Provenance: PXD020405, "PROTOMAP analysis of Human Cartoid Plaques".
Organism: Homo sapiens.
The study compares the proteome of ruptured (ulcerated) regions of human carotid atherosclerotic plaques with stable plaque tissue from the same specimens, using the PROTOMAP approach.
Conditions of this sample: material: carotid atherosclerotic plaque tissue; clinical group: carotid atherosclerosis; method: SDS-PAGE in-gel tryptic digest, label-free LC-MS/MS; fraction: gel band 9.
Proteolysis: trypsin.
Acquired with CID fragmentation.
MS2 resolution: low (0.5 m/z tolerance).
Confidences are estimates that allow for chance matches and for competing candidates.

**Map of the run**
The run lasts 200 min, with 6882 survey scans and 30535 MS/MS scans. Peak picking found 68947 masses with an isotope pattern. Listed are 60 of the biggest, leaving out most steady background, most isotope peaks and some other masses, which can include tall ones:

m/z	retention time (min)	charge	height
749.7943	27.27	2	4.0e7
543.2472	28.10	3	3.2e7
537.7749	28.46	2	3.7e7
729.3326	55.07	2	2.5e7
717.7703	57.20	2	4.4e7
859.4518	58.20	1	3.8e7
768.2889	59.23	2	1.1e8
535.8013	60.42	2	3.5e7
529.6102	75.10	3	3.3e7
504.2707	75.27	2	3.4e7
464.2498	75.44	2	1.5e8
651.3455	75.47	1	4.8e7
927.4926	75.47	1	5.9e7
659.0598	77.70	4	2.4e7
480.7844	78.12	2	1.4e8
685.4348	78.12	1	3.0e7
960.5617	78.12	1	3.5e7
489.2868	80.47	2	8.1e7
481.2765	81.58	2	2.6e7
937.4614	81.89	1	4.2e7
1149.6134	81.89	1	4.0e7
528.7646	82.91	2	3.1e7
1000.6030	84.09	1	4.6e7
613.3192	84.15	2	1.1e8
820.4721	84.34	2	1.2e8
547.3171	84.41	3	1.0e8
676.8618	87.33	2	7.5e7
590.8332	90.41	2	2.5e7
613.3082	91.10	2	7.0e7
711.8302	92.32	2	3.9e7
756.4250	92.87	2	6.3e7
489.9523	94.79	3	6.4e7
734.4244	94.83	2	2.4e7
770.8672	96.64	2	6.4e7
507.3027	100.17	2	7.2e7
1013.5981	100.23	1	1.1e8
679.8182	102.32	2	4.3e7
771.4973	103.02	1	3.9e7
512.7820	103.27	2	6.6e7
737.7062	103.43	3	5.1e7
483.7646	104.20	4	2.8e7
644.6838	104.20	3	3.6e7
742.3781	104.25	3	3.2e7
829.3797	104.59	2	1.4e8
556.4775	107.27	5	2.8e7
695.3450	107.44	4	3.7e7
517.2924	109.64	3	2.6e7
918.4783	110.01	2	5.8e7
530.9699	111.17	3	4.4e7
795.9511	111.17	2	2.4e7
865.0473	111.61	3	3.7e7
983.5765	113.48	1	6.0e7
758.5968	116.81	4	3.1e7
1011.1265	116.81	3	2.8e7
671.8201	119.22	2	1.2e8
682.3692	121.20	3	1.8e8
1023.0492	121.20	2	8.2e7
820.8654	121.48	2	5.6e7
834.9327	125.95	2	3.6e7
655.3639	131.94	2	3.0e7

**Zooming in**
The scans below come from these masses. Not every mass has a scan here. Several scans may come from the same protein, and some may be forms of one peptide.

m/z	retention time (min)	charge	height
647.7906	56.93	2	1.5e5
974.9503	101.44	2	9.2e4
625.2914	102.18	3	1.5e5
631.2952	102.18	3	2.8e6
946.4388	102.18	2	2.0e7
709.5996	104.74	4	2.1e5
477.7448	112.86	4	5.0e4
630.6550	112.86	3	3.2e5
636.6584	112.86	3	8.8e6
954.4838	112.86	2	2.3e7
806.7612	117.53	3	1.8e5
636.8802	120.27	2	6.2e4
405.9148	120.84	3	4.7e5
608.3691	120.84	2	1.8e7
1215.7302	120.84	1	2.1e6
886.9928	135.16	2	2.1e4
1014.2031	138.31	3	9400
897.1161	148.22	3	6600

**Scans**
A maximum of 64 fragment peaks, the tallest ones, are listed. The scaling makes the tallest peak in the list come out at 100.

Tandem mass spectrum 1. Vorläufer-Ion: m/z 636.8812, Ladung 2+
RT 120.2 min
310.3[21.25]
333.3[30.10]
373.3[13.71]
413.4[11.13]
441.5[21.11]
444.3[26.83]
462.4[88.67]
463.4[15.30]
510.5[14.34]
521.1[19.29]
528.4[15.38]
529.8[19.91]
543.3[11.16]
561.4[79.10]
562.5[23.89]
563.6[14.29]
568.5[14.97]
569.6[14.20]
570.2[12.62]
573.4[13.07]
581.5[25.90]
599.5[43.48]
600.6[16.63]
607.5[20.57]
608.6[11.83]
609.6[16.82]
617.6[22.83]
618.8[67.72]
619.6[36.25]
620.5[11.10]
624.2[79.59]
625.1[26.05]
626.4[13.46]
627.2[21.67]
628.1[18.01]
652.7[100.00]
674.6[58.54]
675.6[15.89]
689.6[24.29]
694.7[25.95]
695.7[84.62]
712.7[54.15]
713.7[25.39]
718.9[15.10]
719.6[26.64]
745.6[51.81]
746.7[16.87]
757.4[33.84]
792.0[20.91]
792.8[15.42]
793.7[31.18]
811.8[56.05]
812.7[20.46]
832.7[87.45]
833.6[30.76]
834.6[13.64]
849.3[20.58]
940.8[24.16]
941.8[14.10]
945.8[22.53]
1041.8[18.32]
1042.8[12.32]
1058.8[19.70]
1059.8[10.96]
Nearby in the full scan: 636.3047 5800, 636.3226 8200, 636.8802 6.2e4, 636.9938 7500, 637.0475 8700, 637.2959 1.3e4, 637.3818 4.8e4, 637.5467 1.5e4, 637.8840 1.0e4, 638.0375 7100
Fragment ions: none
Proposed peptides: not identified

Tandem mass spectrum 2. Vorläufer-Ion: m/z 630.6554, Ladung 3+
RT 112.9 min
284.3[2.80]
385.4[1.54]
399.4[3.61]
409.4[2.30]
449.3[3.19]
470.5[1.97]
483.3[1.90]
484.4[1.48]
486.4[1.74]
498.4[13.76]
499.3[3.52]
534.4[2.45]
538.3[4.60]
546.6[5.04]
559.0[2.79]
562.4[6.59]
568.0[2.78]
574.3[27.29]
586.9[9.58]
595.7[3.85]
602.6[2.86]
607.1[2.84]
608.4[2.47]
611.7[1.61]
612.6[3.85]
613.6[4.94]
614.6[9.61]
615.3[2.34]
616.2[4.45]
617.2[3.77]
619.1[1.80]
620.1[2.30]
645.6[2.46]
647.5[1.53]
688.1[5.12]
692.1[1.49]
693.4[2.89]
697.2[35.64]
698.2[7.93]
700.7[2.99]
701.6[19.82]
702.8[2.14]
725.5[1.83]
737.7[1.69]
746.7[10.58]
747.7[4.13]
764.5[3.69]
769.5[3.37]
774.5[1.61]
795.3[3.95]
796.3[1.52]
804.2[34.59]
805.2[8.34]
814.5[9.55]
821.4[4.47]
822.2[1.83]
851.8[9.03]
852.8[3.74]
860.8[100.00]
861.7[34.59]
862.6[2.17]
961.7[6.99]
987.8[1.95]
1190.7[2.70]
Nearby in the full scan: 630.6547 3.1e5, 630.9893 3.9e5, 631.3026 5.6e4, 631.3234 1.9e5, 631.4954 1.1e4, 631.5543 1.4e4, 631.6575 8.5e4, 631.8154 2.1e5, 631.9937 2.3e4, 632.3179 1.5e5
Fragment ions: 860.8 (y17^2), 697.2 (y14^2), 804.2 (y16^2), 701.6 (b14^2), 498.4 (b5), 746.7 (y15^2), 614.6 (y13-H2O^2), 586.9 (b11-H2O^2), 851.8 (y17-H2O^2 or y17-NH3^2), 399.4 (b4), 499.3 (b5 isotope), 284.3 (b3), 559.0 (y12^2), 1190.7 (b11)
Proposed peptides:
1) AVLDVFEEGTEAS[Dehydrated]AATAVK: 0.15
2) AVLDVFEEGT[Dehydrated]EASAATAVK: 0.10
3) none of these: 0.75
The doubt is over which residue is modified.
Protein: Alpha-1-antichymotrypsin (SERPINA3, P01011), if the peptide is right

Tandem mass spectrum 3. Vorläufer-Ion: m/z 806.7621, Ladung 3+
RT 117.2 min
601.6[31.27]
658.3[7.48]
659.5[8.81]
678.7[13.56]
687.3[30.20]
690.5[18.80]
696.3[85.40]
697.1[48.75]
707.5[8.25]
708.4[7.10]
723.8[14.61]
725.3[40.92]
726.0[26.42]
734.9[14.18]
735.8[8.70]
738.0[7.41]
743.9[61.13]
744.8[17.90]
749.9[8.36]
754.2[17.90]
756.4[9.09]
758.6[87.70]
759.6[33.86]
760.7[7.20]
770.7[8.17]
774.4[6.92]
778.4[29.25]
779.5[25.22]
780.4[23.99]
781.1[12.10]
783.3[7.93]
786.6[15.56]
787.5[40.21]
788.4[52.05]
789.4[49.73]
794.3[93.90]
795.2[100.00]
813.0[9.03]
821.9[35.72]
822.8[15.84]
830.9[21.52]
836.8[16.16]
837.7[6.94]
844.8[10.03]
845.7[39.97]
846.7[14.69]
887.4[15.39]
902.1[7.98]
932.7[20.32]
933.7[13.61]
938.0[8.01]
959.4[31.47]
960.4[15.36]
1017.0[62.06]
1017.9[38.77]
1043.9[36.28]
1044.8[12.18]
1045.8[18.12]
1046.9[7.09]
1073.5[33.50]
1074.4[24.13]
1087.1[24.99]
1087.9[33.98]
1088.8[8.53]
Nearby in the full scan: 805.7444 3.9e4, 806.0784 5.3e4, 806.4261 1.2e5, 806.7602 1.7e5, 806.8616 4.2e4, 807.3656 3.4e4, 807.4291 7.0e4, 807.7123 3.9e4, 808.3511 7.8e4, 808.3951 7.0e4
Fragment ions: none
Proposed peptides: unassigned

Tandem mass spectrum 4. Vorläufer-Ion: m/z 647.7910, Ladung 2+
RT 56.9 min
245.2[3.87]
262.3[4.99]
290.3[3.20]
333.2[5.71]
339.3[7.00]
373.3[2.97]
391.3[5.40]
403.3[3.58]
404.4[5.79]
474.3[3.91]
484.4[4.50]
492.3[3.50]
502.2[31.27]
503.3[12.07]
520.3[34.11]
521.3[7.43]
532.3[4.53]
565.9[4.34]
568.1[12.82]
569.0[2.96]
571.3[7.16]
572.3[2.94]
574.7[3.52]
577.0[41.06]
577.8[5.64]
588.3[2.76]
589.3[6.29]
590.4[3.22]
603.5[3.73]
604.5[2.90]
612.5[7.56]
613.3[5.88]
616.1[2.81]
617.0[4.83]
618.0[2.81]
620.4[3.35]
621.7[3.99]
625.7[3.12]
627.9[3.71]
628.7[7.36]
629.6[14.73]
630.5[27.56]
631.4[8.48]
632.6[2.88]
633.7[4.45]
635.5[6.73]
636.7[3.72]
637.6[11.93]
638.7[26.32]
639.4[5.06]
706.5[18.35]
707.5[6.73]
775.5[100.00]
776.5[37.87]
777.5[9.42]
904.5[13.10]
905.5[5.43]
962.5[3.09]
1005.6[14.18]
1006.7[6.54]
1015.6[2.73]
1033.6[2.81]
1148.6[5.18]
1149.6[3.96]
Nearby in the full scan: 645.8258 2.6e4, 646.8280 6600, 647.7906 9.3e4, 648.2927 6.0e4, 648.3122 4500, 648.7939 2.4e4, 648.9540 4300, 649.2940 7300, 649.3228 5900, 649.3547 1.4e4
Fragment ions: none
Proposed peptides: unknown

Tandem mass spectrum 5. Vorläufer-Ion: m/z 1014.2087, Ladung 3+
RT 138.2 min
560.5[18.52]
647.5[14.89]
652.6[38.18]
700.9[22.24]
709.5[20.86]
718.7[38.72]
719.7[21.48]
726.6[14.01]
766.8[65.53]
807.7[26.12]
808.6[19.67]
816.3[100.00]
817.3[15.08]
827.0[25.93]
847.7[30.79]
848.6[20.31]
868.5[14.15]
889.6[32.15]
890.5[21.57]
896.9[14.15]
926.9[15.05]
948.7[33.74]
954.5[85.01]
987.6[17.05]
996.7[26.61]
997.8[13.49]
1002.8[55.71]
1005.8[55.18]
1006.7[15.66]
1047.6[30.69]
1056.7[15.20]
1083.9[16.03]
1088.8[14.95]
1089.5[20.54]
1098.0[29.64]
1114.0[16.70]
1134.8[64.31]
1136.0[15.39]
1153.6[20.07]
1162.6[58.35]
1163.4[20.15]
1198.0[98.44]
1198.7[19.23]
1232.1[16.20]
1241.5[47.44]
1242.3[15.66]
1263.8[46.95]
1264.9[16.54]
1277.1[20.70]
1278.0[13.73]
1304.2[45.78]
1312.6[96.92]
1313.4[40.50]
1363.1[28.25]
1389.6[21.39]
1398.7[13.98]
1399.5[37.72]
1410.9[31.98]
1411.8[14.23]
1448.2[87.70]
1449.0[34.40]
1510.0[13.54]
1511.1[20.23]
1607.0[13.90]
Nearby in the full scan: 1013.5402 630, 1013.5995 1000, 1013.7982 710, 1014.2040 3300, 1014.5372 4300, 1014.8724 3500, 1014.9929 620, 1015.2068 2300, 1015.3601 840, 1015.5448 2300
Fragment ions: 816.3 (b15^2), 1198.0 (b22^2), 1312.6 (b25^2), 1448.2 (b28^2), 954.5 (b17^2), 766.8 (b14^2), 1134.8 (y12), 1162.6 (b21^2), 1005.8 (y11 or b9), 1241.5 (b23^2), 1263.8 (y13), 718.7 (y8), 652.6 (b12^2), 948.7 (y10), 889.6 (b16^2), 1410.9 (y14), 847.7 (y9), 1098.0 (b20^2), 1363.1 (b26^2 or y26-H2O^2), 719.7 (y8 isotope), 1389.6 (b27-H2O^2), 1277.1 (b24^2), 848.6 (y9 isotope), 560.5 (y6), 1264.9 (y13 isotope), 1088.8 (b20-H2O^2), 647.5 (y7), 1411.8 (y14 isotope), 1398.7 (b27^2 or y27-H2O^2), 1607.0 (y16-H2O), 1510.0 (y15)
Proposed peptides:
1) NLAVSQVVH[Carbamidomethyl]KAVLDVFEEGTEASAATAVK: 0.20
2) [Carbamidomethyl]-NLAVSQVVHKAVLDVFEEGTEASAATAVK: 0.20
3) NLAVSQVVHK[Carbamidomethyl]AVLDVFEEGTEASAATAVK: 0.10
4) NLAVSQVVHKAVLD[Carbamidomethyl]VFEEGTEASAATAVK: 0.10
5) none of these: 0.40
The doubt is over which residue is modified.
Protein: Alpha-1-antichymotrypsin (SERPINA3, P01011), if the peptide is right

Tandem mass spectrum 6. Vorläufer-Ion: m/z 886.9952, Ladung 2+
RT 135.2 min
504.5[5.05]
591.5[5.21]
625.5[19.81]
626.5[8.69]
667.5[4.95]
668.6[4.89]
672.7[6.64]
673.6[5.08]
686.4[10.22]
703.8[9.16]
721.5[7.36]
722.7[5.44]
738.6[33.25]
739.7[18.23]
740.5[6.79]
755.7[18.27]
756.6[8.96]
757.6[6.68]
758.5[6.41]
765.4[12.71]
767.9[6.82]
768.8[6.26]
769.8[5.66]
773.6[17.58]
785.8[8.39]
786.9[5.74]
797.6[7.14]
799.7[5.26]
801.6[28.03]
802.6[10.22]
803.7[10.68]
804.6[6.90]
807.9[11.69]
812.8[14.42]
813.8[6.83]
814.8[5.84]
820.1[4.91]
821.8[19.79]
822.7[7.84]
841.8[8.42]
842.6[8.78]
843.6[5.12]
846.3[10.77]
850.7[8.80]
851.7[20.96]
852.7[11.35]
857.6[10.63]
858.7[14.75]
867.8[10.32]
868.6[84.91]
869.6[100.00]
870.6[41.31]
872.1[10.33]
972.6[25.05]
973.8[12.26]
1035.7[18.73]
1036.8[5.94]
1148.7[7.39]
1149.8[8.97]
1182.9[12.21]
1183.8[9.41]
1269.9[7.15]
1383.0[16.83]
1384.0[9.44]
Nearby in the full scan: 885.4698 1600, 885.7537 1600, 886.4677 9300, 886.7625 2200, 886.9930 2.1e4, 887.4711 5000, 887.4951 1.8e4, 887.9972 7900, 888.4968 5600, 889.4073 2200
Fragment ions: 868.6 (b8-NH3), 738.6 (b7), 801.6 (y8), 972.6 (b9), 851.7 (y16^2), 625.5 (b6), 821.8 (b16^2), 1035.7 (y10), 739.7 (b7 isotope), 1383.0 (b13), 973.8 (b9 isotope), 1182.9 (b11), 857.6 (a8), 802.6 (y8 isotope), 1384.0 (b13 isotope), 1183.8 (b11 isotope), 626.5 (b6 isotope), 1148.7 (y11), 721.5 (b7-NH3), 1269.9 (b12), 1036.8 (y10 isotope), 591.5 (y6), 504.5 (y5)
Proposed peptides:
1) APDKNVIFSPLSISTAL: 0.99
Protein: Alpha-1-antichymotrypsin (SERPINA3, P01011)

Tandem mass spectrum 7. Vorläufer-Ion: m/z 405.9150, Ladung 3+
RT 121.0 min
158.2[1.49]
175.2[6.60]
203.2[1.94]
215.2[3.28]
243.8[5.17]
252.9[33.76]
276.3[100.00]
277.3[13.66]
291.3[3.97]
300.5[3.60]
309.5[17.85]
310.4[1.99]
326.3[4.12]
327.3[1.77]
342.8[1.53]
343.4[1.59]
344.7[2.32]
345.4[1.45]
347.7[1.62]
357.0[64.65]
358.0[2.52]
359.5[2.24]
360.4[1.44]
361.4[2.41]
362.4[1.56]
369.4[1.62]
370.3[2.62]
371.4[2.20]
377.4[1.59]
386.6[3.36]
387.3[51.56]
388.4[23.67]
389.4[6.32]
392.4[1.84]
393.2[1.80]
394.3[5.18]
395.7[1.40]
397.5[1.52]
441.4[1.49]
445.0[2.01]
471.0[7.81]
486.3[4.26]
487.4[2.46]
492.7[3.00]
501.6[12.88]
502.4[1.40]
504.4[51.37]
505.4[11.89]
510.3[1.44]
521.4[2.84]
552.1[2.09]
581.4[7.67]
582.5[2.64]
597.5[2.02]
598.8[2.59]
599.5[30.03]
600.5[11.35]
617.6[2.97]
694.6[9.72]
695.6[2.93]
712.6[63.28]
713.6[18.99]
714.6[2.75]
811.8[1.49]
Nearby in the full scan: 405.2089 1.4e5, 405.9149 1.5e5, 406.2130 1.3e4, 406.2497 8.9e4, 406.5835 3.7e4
Fragment ions: 276.3 (y2), 357.0 (b7^2), 712.6 (b7), 387.3 (y3-H2O), 504.4 (y4), 252.9 (y4^2), 599.5 (b6), 713.6 (b7 isotope), 309.5 (y5^2), 501.6 (y9^2), 505.4 (y4 isotope), 600.5 (b6 isotope), 694.6 (b7-H2O), 471.0 (b9^2), 581.4 (b6-H2O), 175.2 (y1), 291.3 (b6-H2O^2), 215.2 (b2), 617.6 (y5), 695.6 (b7-H2O isotope), 521.4 (b10^2), 582.5 (b6-H2O isotope), 344.7 (y6^2), 552.1 (y10^2), 445.0 (y8^2)
Proposed peptides:
1) ITLLSALVETR: 0.99
Protein: Alpha-1-antichymotrypsin (SERPINA3, P01011)

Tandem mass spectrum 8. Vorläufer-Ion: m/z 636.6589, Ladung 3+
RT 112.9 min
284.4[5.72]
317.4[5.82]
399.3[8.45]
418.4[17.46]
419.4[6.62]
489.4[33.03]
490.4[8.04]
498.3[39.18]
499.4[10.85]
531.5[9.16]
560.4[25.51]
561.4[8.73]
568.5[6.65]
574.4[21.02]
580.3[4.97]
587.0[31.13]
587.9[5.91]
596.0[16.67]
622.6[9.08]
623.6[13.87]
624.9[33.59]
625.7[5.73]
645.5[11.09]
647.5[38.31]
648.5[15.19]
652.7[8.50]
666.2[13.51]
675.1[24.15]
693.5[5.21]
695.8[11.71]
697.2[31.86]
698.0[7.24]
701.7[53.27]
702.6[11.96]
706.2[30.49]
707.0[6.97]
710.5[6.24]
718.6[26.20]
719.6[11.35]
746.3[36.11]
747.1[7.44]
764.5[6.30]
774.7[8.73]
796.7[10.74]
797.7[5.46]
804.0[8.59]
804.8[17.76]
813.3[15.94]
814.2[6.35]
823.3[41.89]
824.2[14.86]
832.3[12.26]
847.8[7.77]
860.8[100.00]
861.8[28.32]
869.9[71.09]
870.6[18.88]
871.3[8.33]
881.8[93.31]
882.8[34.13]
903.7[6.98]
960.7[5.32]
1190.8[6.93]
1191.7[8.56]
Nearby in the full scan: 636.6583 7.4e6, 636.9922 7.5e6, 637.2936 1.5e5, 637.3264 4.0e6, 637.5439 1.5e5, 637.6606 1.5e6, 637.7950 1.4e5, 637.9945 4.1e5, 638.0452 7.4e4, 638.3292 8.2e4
Fragment ions: 881.8 (b18^2), 869.9 (y17^2), 701.7 (b14-H2O^2), 498.3 (b5), 647.5 (y7), 746.3 (b15^2), 489.4 (y5), 587.0 (b11-H2O^2), 706.2 (y14^2), 718.6 (y8), 560.4 (y6), 675.1 (b13^2), 418.4 (y4), 596.0 (b11^2), 813.3 (y16^2), 648.5 (y7 isotope), 623.6 (y13-H2O^2), 666.2 (b13-H2O^2), 832.3 (b17^2), 719.6 (y8 isotope), 645.5 (b6), 499.4 (b5 isotope), 796.7 (b16^2), 531.5 (b10^2), 622.6 (b12-H2O^2), 561.4 (y6 isotope), 804.0 (y16-H2O^2), 399.3 (b4), 490.4 (y5 isotope), 847.8 (y9), 903.7 (b8), 1190.8 (b11), 419.4 (y4 isotope), 710.5 (b14^2), 317.4 (y3), 284.4 (b3), 960.7 (b9)
Proposed peptides:
1) AVLDVFEEGTEASAATAVK: 0.99
Protein: Alpha-1-antichymotrypsin (SERPINA3, P01011)

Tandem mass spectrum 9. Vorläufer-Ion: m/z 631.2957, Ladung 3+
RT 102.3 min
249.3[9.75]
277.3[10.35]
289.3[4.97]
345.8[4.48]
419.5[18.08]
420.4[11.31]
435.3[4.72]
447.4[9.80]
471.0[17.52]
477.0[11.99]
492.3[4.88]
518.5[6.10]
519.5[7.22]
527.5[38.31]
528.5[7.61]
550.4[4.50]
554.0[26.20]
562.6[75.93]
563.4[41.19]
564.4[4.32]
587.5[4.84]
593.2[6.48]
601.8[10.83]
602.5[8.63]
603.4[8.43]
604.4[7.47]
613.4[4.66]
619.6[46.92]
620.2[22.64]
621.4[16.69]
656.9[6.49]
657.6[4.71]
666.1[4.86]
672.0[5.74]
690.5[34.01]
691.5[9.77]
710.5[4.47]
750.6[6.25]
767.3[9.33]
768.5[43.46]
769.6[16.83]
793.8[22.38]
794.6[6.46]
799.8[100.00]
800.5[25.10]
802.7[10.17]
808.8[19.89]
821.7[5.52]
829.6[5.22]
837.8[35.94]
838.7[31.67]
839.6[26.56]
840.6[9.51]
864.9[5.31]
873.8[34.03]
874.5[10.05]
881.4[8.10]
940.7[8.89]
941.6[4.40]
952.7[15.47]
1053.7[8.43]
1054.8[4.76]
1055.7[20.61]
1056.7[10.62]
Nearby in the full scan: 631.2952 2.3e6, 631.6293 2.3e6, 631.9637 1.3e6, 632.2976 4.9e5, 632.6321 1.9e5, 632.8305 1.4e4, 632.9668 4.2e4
Fragment ions: 562.6 (y6), 768.5 (b7), 527.5 (y10^2), 837.8 (y8 or b16^2), 873.8 (b17^2), 690.5 (y7), 554.0 (y11-H2O^2), 793.8 (b15-H2O^2), 1055.7 (b10), 808.8 (y16^2), 419.5 (y8^2), 471.0 (b9^2), 769.6 (b7 isotope), 952.7 (y9), 477.0 (y9^2), 1056.7 (b10 isotope), 277.3 (b2), 802.7 (b15^2), 447.4 (y5), 691.5 (y7 isotope), 249.3 (a2), 940.7 (b9), 1053.7 (y10), 750.6 (b7-H2O), 518.5 (y10-H2O^2), 672.0 (y13^2), 821.7 (b8-H2O), 289.3 (y3), 666.1 (b12^2), 1054.8 (y10 isotope), 550.4 (b5), 941.6 (b9 isotope)
Proposed peptides:
1) LYGSEAFATDFQDSAAAK: 0.99
Protein: Alpha-1-antichymotrypsin (SERPINA3, P01011)

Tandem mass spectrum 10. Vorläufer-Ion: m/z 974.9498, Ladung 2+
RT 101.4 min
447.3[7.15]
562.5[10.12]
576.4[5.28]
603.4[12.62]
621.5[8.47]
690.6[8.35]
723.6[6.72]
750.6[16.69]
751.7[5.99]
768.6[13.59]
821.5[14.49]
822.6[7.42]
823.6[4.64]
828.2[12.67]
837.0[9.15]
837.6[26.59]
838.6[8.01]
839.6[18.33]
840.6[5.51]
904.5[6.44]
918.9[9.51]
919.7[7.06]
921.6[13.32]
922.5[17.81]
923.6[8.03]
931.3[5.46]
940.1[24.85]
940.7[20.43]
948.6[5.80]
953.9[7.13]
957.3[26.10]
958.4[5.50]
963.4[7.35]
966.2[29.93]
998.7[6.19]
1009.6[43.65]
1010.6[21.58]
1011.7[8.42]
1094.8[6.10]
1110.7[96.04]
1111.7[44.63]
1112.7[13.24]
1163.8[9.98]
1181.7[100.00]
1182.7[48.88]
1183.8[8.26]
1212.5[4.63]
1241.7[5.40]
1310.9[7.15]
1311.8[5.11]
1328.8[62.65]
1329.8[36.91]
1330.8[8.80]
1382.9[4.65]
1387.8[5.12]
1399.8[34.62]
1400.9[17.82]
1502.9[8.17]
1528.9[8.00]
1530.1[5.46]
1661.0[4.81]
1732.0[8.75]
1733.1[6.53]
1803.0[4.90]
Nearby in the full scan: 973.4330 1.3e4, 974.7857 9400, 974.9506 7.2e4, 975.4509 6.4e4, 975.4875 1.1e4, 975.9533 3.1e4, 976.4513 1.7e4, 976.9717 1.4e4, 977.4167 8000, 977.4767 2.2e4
Against scan 9, this peptide measures about 57.02 Da heavier. Shared peaks include scan 9's b7, b9, y5, y6 and y7. Moved by the same mass, divided by the ion's charge: scan 9's y9 to 1009.6, y10 to 1110.7, y16^2 to 837.0.
Fragment ions: 1181.7 (y11), 1110.7 (y10), 1328.8 (y12), 1182.7 (y11 isotope), 1111.7 (y10 isotope), 1009.6 (y9), 1329.8 (y12 isotope), 1399.8 (y13), 966.2 (precursor-H2O^2), 837.6 (y8), 1010.6 (y9 isotope), 940.7 (b9), 839.6 (b8), 1400.9 (y13 isotope), 922.5 (b9-H2O), 750.6 (b7-H2O), 821.5 (b8-H2O), 768.6 (b7), 828.2 (y16-H2O^2), 603.4 (b6-H2O), 562.5 (y6), 918.9 (y17^2), 837.0 (y16^2), 1732.0 (b16), 621.5 (b6), 690.6 (y7), 1502.9 (b13), 923.6 (b9-H2O isotope), 838.6 (y8 isotope), 1528.9 (y14), 822.6 (b8-H2O isotope), 1310.9 (y12-H2O), 447.3 (y5), 1733.1 (b16 isotope), 1094.8 (b10-H2O), 751.7 (b7-H2O isotope), 840.6 (b8 isotope), 1530.1 (y14 isotope), 1241.7 (b11-H2O), 1387.8 (b12), 1803.0 (b17), 1661.0 (b15), 1382.9 (y13-NH3)
Proposed peptides:
1) LYGSEAFATD[Carbamidomethyl]FQDSAAAK: 0.75
2) none of these: 0.25
Protein: Alpha-1-antichymotrypsin (SERPINA3, P01011), if the peptide is right

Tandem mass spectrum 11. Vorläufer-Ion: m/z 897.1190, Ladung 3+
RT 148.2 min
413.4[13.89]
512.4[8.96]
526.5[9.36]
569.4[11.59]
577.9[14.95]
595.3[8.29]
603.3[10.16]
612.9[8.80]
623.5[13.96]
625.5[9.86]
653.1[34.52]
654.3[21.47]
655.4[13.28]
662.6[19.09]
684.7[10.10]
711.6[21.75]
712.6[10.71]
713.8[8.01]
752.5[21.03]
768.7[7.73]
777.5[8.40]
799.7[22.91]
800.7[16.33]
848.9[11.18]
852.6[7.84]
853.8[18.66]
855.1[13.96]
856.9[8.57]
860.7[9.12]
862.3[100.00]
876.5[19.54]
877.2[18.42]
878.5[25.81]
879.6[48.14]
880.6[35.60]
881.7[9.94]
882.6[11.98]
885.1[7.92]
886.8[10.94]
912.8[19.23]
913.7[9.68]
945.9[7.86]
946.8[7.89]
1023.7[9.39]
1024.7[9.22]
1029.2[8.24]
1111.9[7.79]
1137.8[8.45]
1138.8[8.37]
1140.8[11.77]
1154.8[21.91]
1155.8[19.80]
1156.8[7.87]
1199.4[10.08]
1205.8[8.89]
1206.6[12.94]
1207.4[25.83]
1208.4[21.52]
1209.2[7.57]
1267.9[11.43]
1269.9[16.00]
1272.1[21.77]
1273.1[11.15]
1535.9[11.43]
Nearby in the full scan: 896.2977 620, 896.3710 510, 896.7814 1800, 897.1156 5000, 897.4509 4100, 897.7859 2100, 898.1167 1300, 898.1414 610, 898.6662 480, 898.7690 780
Fragment ions: 1272.1 (b21^2), 853.8 (y14^2), 577.9 (b10^2), 413.4 (y3), 1535.9 (y12), 625.5 (b11-H2O^2), 526.5 (y4), 768.7 (y12^2)
Proposed peptides:
1) DC[Carbamidomethyl]LDKSHQGLITSRYFLELQ[Deamidated]HK: 0.90
Protein: Microtubule-associated serine/threonine-protein kinase 4 (MAST4, O15021)

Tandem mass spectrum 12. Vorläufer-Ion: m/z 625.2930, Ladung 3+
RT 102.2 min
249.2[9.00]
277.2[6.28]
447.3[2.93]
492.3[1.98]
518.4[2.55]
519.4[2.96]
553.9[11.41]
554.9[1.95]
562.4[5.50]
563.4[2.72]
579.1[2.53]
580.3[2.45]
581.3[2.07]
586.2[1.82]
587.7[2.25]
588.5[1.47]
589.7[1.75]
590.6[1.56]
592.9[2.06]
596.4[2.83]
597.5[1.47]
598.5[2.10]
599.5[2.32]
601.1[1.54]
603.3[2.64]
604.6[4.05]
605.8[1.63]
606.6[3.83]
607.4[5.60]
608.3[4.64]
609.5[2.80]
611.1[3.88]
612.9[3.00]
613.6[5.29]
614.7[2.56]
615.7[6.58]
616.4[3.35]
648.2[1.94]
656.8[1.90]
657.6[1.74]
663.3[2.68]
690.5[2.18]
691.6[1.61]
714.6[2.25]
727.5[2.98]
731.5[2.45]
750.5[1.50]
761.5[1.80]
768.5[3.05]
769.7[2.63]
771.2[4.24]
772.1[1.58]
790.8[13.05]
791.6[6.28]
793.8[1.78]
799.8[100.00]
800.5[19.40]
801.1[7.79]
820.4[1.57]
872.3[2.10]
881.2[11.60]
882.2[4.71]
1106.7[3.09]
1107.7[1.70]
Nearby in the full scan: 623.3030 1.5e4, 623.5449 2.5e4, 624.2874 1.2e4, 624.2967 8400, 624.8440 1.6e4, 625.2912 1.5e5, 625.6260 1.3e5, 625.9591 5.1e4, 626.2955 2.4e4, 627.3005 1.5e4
Fragment ions: 799.8 (y16^2), 790.8 (y16-H2O^2), 881.2 (y17^2), 553.9 (y11^2), 249.2 (a2), 277.2 (b2), 562.4 (y6), 771.2 (y15^2), 1106.7 (y11), 768.5 (b7), 727.5 (y14^2), 519.4 (b10^2), 447.3 (y5), 563.4 (y6 isotope), 518.4 (y10^2), 714.6 (b13^2), 690.5 (y7), 592.9 (b11^2), 1107.7 (y11 isotope)
Proposed peptides:
1) LYGSEAFATD[Dehydrated]FQDSAAAK: 0.45
2) LYGSEAFAT[Dehydrated]DFQDSAAAK: 0.35
3) none of these: 0.20
The doubt is over which residue is modified.
Protein: Alpha-1-antichymotrypsin (SERPINA3, P01011), if the peptide is right

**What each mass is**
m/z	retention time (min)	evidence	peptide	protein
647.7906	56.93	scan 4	unknown	-
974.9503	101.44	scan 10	LYGSEAFATD[Carbamidomethyl]FQDSAAAK (uncertain)	SERPINA3, if the peptide is right
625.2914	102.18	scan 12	LYGSEAFATD[Dehydrated]FQDSAAAK (only a guess)	SERPINA3, if the peptide is right
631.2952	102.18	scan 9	LYGSEAFATDFQDSAAAK	SERPINA3
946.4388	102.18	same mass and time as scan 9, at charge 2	LYGSEAFATDFQDSAAAK	SERPINA3
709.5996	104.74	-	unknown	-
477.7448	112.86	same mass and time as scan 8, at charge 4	AVLDVFEEGTEASAATAVK	SERPINA3
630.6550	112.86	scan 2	AVLDVFEEGTEAS[Dehydrated]AATAVK (only a guess)	SERPINA3, if the peptide is right
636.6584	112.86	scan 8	AVLDVFEEGTEASAATAVK	SERPINA3
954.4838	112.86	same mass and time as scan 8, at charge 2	AVLDVFEEGTEASAATAVK	SERPINA3
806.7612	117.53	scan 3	unknown	-
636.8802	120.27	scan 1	unknown	-
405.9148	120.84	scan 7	ITLLSALVETR	SERPINA3
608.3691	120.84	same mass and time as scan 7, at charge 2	ITLLSALVETR	SERPINA3
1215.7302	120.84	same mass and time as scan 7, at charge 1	ITLLSALVETR	SERPINA3
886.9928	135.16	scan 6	APDKNVIFSPLSISTAL	SERPINA3
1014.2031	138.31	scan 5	NLAVSQVVH[Carbamidomethyl]KAVLDVFEEGTEASAATAVK (only a guess)	SERPINA3, if the peptide is right
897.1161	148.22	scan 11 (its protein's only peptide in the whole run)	DC[Carbamidomethyl]LDKSHQGLITSRYFLELQ[Deamidated]HK	MAST4 (rests on one peptide)

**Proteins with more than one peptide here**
- Scans 6, 7, 8 and 9: 4 peptides of Alpha-1-antichymotrypsin (SERPINA3, P01011). These scans cover residues 68-84, 160-177 and 361-390 of its 423 residues. Scans 2, 5, 10 and 12 may belong here too.